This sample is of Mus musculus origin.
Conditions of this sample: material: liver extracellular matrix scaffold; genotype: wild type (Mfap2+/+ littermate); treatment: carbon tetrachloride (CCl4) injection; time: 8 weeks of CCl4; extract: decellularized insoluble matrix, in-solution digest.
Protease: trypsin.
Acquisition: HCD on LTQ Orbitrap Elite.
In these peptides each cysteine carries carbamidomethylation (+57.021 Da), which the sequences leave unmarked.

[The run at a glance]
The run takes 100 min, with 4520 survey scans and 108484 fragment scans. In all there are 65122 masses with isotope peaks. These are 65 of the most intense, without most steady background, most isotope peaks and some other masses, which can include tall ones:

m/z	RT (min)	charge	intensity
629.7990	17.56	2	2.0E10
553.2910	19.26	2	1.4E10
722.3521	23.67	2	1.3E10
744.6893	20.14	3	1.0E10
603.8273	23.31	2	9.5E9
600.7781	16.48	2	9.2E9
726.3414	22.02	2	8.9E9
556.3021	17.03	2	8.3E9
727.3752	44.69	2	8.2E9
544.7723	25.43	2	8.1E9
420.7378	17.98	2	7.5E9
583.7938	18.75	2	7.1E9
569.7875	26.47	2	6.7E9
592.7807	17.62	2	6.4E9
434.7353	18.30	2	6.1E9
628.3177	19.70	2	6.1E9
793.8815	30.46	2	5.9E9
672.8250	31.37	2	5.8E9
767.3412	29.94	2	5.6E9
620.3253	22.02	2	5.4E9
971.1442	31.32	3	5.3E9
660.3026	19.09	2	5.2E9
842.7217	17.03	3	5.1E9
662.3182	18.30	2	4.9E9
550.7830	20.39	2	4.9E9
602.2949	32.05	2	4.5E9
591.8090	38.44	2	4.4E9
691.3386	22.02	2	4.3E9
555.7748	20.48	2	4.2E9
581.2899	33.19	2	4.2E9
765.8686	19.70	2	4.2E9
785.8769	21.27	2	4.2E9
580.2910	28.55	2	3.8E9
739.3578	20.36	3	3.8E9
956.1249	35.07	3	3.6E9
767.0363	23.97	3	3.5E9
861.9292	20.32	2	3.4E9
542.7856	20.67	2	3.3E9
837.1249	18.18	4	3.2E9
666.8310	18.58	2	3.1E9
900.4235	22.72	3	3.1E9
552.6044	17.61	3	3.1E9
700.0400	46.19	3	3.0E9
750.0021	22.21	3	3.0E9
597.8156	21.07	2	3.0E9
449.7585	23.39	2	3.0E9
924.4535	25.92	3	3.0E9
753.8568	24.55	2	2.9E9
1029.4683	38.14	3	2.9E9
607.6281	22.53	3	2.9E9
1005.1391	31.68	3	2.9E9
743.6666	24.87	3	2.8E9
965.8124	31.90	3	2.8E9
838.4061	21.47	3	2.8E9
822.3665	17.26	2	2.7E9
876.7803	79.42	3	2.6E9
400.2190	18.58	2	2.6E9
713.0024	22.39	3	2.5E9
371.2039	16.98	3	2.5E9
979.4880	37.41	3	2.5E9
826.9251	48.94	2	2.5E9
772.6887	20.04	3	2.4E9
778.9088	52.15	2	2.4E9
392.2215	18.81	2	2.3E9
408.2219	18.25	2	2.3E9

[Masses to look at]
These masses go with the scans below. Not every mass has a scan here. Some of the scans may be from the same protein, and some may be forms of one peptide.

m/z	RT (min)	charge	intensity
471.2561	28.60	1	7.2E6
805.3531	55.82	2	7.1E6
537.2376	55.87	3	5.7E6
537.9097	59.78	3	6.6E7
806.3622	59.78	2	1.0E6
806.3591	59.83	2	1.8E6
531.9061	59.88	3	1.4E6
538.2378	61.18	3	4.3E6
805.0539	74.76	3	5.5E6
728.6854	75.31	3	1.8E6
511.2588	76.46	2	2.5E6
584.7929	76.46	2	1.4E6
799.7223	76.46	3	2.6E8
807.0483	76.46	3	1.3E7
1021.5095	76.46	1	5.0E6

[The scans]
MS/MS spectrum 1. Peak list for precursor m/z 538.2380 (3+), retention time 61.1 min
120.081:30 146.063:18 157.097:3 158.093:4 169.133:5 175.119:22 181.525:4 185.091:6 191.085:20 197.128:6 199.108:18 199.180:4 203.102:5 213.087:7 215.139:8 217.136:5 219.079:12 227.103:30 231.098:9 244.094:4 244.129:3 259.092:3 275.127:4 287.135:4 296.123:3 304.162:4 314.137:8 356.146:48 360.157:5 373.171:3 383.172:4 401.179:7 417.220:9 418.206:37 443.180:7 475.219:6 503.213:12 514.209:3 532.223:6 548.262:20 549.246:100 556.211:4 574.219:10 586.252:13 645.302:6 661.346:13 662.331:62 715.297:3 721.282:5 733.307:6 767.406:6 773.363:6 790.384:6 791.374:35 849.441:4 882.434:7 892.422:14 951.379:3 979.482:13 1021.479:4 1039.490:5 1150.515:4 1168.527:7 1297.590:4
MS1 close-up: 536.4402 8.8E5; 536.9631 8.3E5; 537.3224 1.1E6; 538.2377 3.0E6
Ion assignments: y1 +R (175.119), y2 +Q[Deamidated] (304.162), y3 +N (418.206), y4 +M (549.246), y4^2 (275.127), y5 +I (662.331), y6 +E (791.374), y7 +T (892.422), y8 +F (1039.490), y9 +E (1168.527), b2 +MS (219.079), b5 +PEE (574.219), b6 +F (721.282), b8 +TE (951.379), y1-17 (158.093), y2-17 (287.135), y3-17 (401.179), y4-17 (532.223), y5-17 (645.302), y6-18 (773.363), y8-18 (1021.479), y9-18 (1150.515), b5-18 (556.211), a2 (191.085), int(SP-28) (157.097), int(SP) (185.091), int(PE-28) (199.108), int(TE-28) (203.102), int(TE-18) (213.087), int(PE) (227.103), int(TE) (231.098), int(NQ[Deamidated]) (244.094), int(EE) (259.092), int(SPE-18) (296.123), int(SPE) (314.137), int(PEE) (356.146), int(SPEE) (443.180), int(PEEF) (503.213), int(PEEFTE) (733.307), immonium F (120.081)
Putative IDs:
1. MSPEEFTEIMNQ[Deamidated]R (0.99)

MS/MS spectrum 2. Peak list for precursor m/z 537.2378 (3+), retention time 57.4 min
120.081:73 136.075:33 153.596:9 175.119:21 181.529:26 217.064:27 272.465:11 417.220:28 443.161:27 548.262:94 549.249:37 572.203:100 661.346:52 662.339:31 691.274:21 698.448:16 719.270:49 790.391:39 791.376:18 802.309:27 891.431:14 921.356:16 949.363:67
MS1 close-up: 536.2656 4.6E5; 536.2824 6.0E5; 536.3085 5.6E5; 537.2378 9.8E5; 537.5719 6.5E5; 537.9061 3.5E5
Ion assignments: y1 +R (175.119), y3 +NQ (417.220), y4 +M (548.262), y5 +I (661.346), y6 +E (790.391), y7 +T (891.431), b2 +M[Oxidation]S[Dehydrated] (217.064), b4 +PE (443.161), b5 +E (572.203), b6 +F (719.270), b8 +TE (949.363), b7-18 (802.309), a6 (691.274), immonium F (120.081)
Putative IDs:
1. M[Oxidation]S[Dehydrated]PEEFTEIMNQR (0.75)
2. M[Oxidation]SPE[Dehydrated]EFTEIMNQR (0.10)

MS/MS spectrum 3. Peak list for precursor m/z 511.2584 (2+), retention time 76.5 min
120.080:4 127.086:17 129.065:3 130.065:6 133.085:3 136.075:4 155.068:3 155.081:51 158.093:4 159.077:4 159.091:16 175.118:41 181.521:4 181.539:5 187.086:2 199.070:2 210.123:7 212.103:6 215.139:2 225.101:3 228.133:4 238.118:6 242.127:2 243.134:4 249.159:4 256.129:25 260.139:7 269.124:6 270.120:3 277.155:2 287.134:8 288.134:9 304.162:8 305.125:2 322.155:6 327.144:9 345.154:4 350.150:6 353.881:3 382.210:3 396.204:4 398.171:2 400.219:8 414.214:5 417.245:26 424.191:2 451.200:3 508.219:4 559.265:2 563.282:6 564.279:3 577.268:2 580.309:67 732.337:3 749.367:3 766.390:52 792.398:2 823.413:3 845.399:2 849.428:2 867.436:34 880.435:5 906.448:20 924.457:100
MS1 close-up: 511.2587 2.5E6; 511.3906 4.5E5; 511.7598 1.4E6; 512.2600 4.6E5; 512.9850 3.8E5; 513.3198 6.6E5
Ion assignments: y1 +R (175.118), y2 +E (304.162), y3 +L (417.245), y4 +Y (580.309), y5 +W (766.390), y6 +T (867.436), y7 +G (924.457), b2 +PG (155.081), b3 +T (256.129), y1-17 (158.093), y2-17 (287.134), y3-17 (400.219), y4-17 (563.282), y5-17 (749.367), y6-18 (849.428), y7-18 (906.448), b3-18 (238.118), a2 (127.086), a3 (228.133), int(GT) (159.077), int(LE-28) (215.139), int(LE) (243.134), int(YL-28) (249.159), int(TW-28) (260.139), int(YL) (277.155), int(TW) (288.134), int(WY-28) (322.155), int(GTW-18) (327.144), int(GTW) (345.154), int(WY) (350.150), int(TWY) (451.200), int(GTWY) (508.219), int(TWYL) (564.279), immonium Y (136.075), immonium W (159.091)
Putative IDs:
1. PGTWYLER (0.99)

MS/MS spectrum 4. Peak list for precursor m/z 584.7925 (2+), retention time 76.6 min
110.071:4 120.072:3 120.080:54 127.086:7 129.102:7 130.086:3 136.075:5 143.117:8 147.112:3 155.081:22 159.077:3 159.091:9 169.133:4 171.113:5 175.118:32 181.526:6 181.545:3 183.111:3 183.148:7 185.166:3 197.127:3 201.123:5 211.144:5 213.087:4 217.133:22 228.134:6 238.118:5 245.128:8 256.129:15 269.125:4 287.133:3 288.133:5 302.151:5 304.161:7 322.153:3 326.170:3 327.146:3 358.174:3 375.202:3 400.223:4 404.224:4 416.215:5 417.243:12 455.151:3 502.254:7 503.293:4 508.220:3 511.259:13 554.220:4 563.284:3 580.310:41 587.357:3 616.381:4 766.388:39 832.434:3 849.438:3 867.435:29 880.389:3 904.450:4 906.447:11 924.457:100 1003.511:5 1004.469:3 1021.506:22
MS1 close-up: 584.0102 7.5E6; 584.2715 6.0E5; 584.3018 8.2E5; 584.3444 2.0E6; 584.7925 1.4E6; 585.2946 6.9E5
Against scan 3, the neutral mass is about 147.07 Da heavier. The two peak together, so the shorter may have broken off the longer in the ion source. The peaks in common include that scan's y1, y2, y3, y4, y5, y6 and y7. Moved by the same mass: scan 3's b2 to 302.151 (b3 here).
Ion assignments: y1 +R (175.118), y2 +E (304.161), y3 +L (417.243), y4 +Y (580.310), y5 +W (766.388), y6 +T (867.435), y7 +G (924.457), y8 +P (1021.506), y8^2 (511.259), b2 +FP (245.128), b3 +G (302.151), y2-17 (287.133), y3-17 (400.223), y4-17 (563.284), y7-18 (906.447), y8-18^2 (502.254), a2 (217.133), int(PG-28) (127.086), int(PG) (155.081), int(GT) (159.077), int(PGT-18) (238.118), int(PGT) (256.129), int(TW) (288.133), int(GTWY) (508.220), immonium F (120.080), immonium Y (136.075), immonium W (159.091)
Putative IDs:
1. FPGTWYLER (0.99)

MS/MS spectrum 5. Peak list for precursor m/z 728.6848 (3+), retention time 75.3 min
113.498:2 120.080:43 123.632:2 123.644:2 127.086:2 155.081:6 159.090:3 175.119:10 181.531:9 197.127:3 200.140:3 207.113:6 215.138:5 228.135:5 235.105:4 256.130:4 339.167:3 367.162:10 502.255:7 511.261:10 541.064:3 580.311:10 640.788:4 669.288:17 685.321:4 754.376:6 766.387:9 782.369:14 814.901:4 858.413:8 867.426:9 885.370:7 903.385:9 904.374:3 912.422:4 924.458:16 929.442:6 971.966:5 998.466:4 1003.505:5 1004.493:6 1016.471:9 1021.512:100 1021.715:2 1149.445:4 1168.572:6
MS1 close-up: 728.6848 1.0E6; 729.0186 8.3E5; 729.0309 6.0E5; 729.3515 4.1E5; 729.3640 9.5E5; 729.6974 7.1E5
Against scan 4, the neutral mass is about 1015.46 Da heavier. Recurring here: scan 4's y1, y4, y5, y6, y7, y8 and y8^2.
Ion assignments: y1 +R (175.119), y4 +YLE (580.311), y5 +W (766.387), y6 +T (867.426), y7 +G (924.458), y8 +P (1021.512), y8^2 (511.261), y9 +F (1168.572), b2 +FS (235.105), b9 (903.385), b10 +L (1016.471), y8-18 (1003.505), y8-17 (1004.493), y8-18^2 (502.255), b9-18 (885.370), b10-18 (998.466), a2 (207.113), int(PG-28) (127.086), int(PG) (155.081), int(NL-28) (200.140), int(NL) (228.135), int(PGT) (256.130), int(SPPG) (339.167), int(PPGD) (367.162), immonium F (120.080), immonium W (159.090)
Putative IDs:
1. FSPPGDTSNLFPGTWYLER (0.99)

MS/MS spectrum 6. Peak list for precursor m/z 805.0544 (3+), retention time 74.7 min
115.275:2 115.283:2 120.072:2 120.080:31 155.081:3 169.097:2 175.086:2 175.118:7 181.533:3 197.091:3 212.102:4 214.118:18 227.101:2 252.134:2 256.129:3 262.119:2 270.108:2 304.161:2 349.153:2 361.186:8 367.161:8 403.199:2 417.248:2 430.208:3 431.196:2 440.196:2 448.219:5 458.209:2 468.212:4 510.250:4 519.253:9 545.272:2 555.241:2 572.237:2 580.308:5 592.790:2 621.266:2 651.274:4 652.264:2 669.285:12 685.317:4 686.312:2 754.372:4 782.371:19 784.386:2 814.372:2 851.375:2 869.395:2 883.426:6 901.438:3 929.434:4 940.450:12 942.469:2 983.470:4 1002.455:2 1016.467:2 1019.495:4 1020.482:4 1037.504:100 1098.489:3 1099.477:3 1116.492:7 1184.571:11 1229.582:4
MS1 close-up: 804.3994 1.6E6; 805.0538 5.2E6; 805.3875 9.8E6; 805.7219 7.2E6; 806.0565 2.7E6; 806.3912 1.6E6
Against scan 4, the neutral mass is about 1244.57 Da heavier. Shared peaks include scan 4's y1, y2, y3 and y4.
Ion assignments: y1 +R (175.118), y2 +E (304.161), y3 +L (417.248), y4 +Y (580.308), y6 +TW[Oxidation] (883.426), y7 +G (940.450), y8 +P (1037.504), y8^2 (519.253), y9 +F (1184.571), y9^2 (592.790), y17^2 (983.470), b2 +VN (214.118), b3 +F (361.186), b4 +S (448.219), b5 +P (545.272), b8 +PGD (814.372), b10 +TS (1002.455), b11 +N (1116.492), b12 +L (1229.582), y8-18 (1019.495), y8-17 (1020.482), y8-18^2 (510.250), b2-17 (197.091), b4-18 (430.208), b4-17 (431.196), b11-18 (1098.489), b11-17 (1099.477), int(PG) (155.081), int(PPG) (252.134), int(PGT) (256.129), int(NF) (262.119), int(PGD) (270.108), int(NFS) (349.153), int(PPGD) (367.161), int(FPGT) (403.199), int(PPGDT) (468.212), int(PPGDTS) (555.241), int(PGTW[Oxidation]Y) (621.266), immonium F (120.080)
Putative IDs:
1. VNFSPPGDTSNLFPGTW[Oxidation]YLER (0.75)

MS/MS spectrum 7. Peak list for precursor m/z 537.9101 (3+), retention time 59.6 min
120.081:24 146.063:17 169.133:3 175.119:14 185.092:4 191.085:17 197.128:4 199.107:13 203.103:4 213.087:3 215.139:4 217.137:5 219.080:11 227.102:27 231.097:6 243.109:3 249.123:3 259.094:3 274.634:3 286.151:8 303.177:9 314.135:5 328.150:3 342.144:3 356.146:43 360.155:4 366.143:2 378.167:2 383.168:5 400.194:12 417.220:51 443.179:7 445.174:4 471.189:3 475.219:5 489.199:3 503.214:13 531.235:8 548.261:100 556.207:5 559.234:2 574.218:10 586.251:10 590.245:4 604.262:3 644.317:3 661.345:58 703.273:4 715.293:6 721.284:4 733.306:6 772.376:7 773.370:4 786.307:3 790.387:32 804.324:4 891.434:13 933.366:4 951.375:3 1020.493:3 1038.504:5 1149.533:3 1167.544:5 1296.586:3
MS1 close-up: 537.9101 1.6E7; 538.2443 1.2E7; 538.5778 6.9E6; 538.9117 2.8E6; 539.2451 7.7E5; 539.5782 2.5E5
Compared with scan 1, this peptide measures about 0.98 Da lighter. The peaks in common include scan 1's b2, b5, b6, b8 and y1. Moved by the same mass, divided by the ion's charge: scan 1's y2 to 303.177, y3 to 417.220, y4 to 548.261, y4^2 to 274.634, y5 to 661.345.
Ion assignments: y1 +R (175.119), y2 +Q (303.177), y3 +N (417.220), y4 +M (548.261), y4^2 (274.634), y5 +I (661.345), y6 +E (790.387), y7 +T (891.434), y8 +F (1038.504), y9 +E (1167.544), y10 +E (1296.586), b2 +MS (219.080), b4 +PE (445.174), b5 +E (574.218), b6 +F (721.284), b8 +TE (951.375), y2-17 (286.151), y3-17 (400.194), y4-17 (531.235), y5-17 (644.317), y6-18 (772.376), y8-18 (1020.493), y9-18 (1149.533), b5-18 (556.207), b6-18 (703.273), b7-18 (804.324), b8-18 (933.366), a2 (191.085), int(SP) (185.092), int(PE-28) (199.107), int(TE-28) (203.103), int(TE-18) (213.087), int(PE) (227.102), int(TE) (231.097), int(NQ) (243.109), int(FT) (249.123), int(EE) (259.094), int(SPE) (314.135), int(PEE) (356.146), int(EFT-18) (360.155), int(EFT) (378.167), int(SPEE) (443.179), int(TEIM) (475.219), int(PEEF) (503.214), int(PEEFT) (604.262), int(PEEFTE) (733.306), immonium F (120.081)
Putative IDs:
1. MSPEEFTEIMNQR (0.99)

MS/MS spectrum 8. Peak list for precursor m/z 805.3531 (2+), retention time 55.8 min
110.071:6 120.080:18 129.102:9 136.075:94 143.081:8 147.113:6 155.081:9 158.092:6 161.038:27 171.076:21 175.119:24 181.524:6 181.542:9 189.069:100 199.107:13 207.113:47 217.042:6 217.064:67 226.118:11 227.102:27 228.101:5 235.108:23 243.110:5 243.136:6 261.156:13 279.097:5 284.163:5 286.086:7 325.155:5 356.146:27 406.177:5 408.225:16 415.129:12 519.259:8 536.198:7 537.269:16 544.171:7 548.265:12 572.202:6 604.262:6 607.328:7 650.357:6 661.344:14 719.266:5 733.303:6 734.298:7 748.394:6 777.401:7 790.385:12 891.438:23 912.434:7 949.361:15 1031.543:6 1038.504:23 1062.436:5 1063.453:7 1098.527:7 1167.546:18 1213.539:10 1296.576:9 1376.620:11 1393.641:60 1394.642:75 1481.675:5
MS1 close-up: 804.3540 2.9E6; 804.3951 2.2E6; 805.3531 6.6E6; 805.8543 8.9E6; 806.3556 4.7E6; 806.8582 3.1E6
Compared with scan 7, this peptide measures about 2.02 Da lighter. Shared peaks include that scan's y1, y4, y5, y6, y7, y8, y9 and y10. Moved by the same mass: that scan's b2 to 217.064, b5 to 572.202, b6 to 719.266, b8 to 949.361.
Ion assignments: y1 +R (175.119), y4 +MNQ (548.265), y5 +I (661.344), y6 +E (790.385), y7 +T (891.438), y8 +F (1038.504), y9 +E (1167.546), y10 +E (1296.576), y11 +P (1393.641), b2 +M[Oxidation]S[Dehydrated] (217.064), b5 +PEE (572.202), b6 +F (719.266), b8 +TE (949.361), b9 +I (1062.436), y1-17 (158.092), y11-17 (1376.620), a2 (189.069), int(PE-28) (199.107), int(PE) (227.102), int(NQ) (243.110), int(EI) (243.136), int(PEE) (356.146), int(PEEFT) (604.262), int(PEEFTE) (733.303), immonium F (120.080), y11 isotope (1394.642)
Putative IDs:
1. M[Oxidation]S[Dehydrated]PEEFTEIMNQR (0.90)

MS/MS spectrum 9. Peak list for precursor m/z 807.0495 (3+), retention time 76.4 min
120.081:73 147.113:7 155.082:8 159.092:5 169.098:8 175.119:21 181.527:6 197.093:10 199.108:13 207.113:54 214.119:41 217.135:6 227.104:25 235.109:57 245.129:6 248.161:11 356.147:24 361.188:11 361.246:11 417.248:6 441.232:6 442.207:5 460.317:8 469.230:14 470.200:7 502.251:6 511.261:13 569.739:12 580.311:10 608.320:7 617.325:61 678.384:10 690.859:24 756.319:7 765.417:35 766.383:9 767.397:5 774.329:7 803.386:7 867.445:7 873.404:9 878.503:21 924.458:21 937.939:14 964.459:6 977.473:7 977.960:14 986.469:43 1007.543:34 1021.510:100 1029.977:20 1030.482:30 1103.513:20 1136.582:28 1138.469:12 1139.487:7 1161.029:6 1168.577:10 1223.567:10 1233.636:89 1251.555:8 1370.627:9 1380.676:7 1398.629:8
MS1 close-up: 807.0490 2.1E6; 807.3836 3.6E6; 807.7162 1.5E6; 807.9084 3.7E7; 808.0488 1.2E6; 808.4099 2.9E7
Against scan 5, this peptide measures about 235.09 Da heavier. The peaks in common include that scan's y1, y4, y5, y6, y7, y8, y8^2 and y9. Moved by the same mass: scan 5's b9 to 1138.469 (b11 here), b10 to 1251.555 (b12 here).
Ion assignments: y1 +R (175.119), y3 +LE (417.248), y4 +Y (580.311), y5 +W (766.383), y6 +T (867.445), y7 +G (924.458), y8 +P (1021.510), y8^2 (511.261), y9 +F (1168.577), y16^2 (937.939), y17^2 +P (986.469), y18^2 +S (1029.977), y19^2 +F (1103.513), b2 +VN (214.119), b3 +F (361.188), b11 (1138.469), b12 +L (1251.555), b13 +F (1398.629), y8-18^2 (502.251), y17-18^2 (977.473), y17-17^2 (977.960), b2-17 (197.093), a12 (1223.567), a13 (1370.627), int(PG) (155.082), int(FS-28) (207.113), int(FP-28) (217.135), int(FS) (235.109), int(FP) (245.129), int(PGTW) (442.207), immonium F (120.081), immonium W (159.092), y18^2 isotope (1030.482)
Putative IDs:
1. VNFSPPGDTSNLFPGTWYLER with a sodium ion in place of a proton (+21.982 Da) (unlocalised) (0.90)

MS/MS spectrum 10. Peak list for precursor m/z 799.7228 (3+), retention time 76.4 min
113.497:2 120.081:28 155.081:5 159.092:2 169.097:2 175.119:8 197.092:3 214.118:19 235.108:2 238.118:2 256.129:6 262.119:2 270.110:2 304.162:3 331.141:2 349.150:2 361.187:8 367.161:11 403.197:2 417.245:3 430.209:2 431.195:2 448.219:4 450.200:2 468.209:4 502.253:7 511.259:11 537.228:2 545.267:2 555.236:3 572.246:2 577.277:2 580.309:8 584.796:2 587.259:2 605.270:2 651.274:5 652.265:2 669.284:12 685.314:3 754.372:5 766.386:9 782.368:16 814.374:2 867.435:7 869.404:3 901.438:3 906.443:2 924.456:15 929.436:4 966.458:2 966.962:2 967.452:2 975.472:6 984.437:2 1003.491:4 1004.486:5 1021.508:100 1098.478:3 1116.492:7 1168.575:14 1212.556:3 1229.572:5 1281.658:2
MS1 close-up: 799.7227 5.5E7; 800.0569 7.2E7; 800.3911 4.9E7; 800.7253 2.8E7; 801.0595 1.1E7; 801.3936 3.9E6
Compared with scan 9, this peptide measures about 21.98 Da lighter. Recurring here: that scan's y3, y4, y5, y6, y7, y8, y8^2 and y9. Moved by the same mass, divided by the ion's charge: that scan's b11 to 1116.492, b12 to 1229.572, y17^2 to 975.472.
Ion assignments: y1 +R (175.119), y2 +E (304.162), y3 +L (417.245), y4 +Y (580.309), y5 +W (766.386), y6 +T (867.435), y7 +G (924.456), y8 +P (1021.508), y8^2 (511.259), y9 +F (1168.575), y9^2 (584.796), y10 +L (1281.658), y17^2 (975.472), b2 +VN (214.118), b3 +F (361.187), b4 +S (448.219), b5 +P (545.267), b8 +PGD (814.374), b11 +TSN (1116.492), b12 +L (1229.572), y7-18 (906.443), y8-18 (1003.491), y8-17 (1004.486), y8-18^2 (502.253), y17-18^2 (966.458), y17-17^2 (966.962), b2-17 (197.092), b4-18 (430.209), b4-17 (431.195), b10-18 (984.437), b11-18 (1098.478), b12-17 (1212.556), int(PG) (155.081), int(FS) (235.108), int(PGT-18) (238.118), int(PGT) (256.129), int(NF) (262.119), int(PGD) (270.110), int(NFS-18) (331.141), int(NFS) (349.150), int(PPGD) (367.161), int(FPGT) (403.197), int(PPGDT) (468.209), int(PGTWY) (605.270), immonium F (120.081), immonium W (159.092)
Putative IDs:
1. VNFSPPGDTSNLFPGTWYLER (0.99)

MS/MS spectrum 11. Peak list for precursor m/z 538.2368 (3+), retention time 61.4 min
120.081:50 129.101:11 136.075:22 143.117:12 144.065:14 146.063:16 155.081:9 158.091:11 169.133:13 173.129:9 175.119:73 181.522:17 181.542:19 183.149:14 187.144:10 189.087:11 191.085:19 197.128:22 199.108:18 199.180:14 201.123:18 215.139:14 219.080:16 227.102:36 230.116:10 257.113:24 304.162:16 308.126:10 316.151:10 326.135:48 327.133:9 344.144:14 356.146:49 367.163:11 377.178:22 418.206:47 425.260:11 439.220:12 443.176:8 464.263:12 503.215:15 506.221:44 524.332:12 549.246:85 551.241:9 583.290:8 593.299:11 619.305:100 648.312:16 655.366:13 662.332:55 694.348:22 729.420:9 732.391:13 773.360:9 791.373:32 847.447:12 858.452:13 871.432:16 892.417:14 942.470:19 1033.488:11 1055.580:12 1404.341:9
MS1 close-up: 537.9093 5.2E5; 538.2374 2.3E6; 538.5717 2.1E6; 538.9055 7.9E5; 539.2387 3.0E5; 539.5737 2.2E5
The same precursor as scan 1 and at about the same time. Recurring here: that scan's b2, y1, y2, y3, y4, y5, y6 and y7.
Ion assignments: y1 +R (175.119), y2 +Q[Deamidated] (304.162), y3 +N (418.206), y4 +M (549.246), y5 +I (662.332), y6 +E (791.373), y7 +T (892.417), b2 +MS (219.080), y1-17 (158.091), y6-18 (773.360), a2 (191.085), int(PEE) (356.146), int(SPEE) (443.176), int(PEEF) (503.215), immonium F (120.081)
Putative IDs:
1. MSPEEFTEIMNQ[Deamidated]R (0.95)

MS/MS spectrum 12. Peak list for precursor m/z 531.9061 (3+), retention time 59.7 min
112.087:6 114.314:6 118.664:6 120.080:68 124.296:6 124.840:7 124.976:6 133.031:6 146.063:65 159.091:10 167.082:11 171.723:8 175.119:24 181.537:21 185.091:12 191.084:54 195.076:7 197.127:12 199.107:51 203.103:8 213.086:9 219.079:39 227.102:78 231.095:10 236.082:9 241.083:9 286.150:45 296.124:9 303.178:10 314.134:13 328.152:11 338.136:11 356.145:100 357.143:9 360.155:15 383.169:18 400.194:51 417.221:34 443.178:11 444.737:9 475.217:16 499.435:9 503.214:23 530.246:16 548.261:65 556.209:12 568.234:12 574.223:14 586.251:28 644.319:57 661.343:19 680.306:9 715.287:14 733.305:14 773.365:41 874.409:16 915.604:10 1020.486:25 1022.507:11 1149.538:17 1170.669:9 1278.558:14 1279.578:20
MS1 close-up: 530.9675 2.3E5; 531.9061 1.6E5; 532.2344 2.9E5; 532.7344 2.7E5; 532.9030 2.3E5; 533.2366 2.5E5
Compared with scan 8, the neutral mass is about 16.00 Da lighter. Shared peaks include scan 8's y1, y4 and y5.
Ion assignments: y1 +R (175.119), y2 +Q (303.178), y3 +N (417.221), y4 +M (548.261), y5 +I (661.343), y8 +FT[Dehydrated]E (1020.486), y9 +E (1149.538), b2 +MS (219.079), b5 +PEE (574.223), y2-17 (286.150), y3-17 (400.194), y5-17 (644.319), y6-17 (773.365), b5-18 (556.209), a2 (191.084), int(SP-18) (167.082), int(SP) (185.091), int(T[Dehydrated]E-18) (195.076), int(PE-28) (199.107), int(T[Dehydrated]E) (213.086), int(PE) (227.102), int(SPE-18) (296.124), int(SPE) (314.134), int(PEE-18) (338.136), int(PEE) (356.145), int(EFT[Dehydrated]) (360.155), int(SPEE) (443.178), int(PEEF) (503.214), int(PEEFT[Dehydrated]) (586.251), immonium R-17 (112.087), immonium F (120.080)
Putative IDs:
1. MSPEEFT[Dehydrated]EIMNQR (0.65)
2. MSPEEFTE[Dehydrated]IMNQR (0.15)

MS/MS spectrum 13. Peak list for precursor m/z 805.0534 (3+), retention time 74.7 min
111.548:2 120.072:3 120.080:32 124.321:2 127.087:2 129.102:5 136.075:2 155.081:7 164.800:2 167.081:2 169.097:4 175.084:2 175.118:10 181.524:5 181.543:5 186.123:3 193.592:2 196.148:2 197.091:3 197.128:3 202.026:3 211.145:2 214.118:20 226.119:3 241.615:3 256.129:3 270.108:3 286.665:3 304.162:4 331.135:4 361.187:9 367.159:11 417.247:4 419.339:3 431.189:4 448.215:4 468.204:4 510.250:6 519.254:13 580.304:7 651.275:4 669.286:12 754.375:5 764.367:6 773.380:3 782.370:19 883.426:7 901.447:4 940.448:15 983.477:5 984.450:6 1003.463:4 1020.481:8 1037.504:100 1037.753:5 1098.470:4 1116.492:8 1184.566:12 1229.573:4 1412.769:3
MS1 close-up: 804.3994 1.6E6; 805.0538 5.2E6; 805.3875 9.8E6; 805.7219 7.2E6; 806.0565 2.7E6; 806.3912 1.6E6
Relative to scan 10, this peptide measures about 15.99 Da heavier. Shared peaks include that scan's b3, b4, b11, b12, y1, y2, y3 and y4. Shifted by that mass, divided by the ion's charge: that scan's y5 to 782.370, y6 to 883.426, y7 to 940.448, y8 to 1037.504, y8^2 to 519.254.
Ion assignments: y1 +R (175.118), y2 +E (304.162), y3 +L (417.247), y4 +Y (580.304), y5 +W[Oxidation] (782.370), y6 +T (883.426), y7 +G (940.448), y8 +P (1037.504), y8^2 (519.254), y9 +F (1184.566), y17^2 (983.477), b2 +VN (214.118), b3 +F (361.187), b4 +S (448.215), b11 (1116.492), b12 +L (1229.573), y5-18 (764.367), y8-17 (1020.481), y8-18^2 (510.250), b2-17 (197.091), b4-17 (431.189), b10-18 (984.450), b11-18 (1098.470), a2 (186.123), int(PG-28) (127.087), int(PG) (155.081), int(PGT) (256.129), int(PGD) (270.108), int(PPGD) (367.159), int(PPGDT) (468.204), immonium F (120.080), immonium Y (136.075)
Putative IDs:
1. VNFSPPGDTSNLFPGTW[Oxidation]YLER (0.90)

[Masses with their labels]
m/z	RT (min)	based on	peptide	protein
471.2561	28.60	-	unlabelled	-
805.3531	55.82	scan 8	M[Oxidation]S[Dehydrated]PEEFTEIMNQR	Hmgcs2
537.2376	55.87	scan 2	M[Oxidation]S[Dehydrated]PEEFTEIMNQR (site uncertain)	Hmgcs2
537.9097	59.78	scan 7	MSPEEFTEIMNQR	Hmgcs2
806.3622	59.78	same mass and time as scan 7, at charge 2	MSPEEFTEIMNQR	Hmgcs2
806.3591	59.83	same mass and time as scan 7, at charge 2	MSPEEFTEIMNQR	Hmgcs2
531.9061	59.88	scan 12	MSPEEFT[Dehydrated]EIMNQR (uncertain)	Hmgcs2, if the peptide is right
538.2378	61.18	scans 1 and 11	MSPEEFTEIMNQ[Deamidated]R	Hmgcs2
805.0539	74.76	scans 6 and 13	VNFSPPGDTSNLFPGTW[Oxidation]YLER	Hmgcs2
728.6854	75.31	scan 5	FSPPGDTSNLFPGTWYLER	Hmgcs2
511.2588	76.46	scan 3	PGTWYLER	Hmgcs2
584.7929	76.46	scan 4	FPGTWYLER	Hmgcs2
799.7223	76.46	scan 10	VNFSPPGDTSNLFPGTWYLER	Hmgcs2
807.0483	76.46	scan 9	VNFSPPGDTSNLFPGTWYLER with a sodium ion in place of a proton (+21.982 Da); the site is not settled	Hmgcs2
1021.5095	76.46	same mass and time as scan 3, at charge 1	PGTWYLER	Hmgcs2

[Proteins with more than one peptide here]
- Scans 1, 2, 3, 4, 5, 7, 8, 9, 10, 11 and 13: 5 peptides of Hydroxymethylglutaryl-CoA synthase, mitochondrial (Hmgcs2, P54869). These scans cover residues 455-467 and 474-494 of its 508 residues. Scans 6 and 12 may belong here too.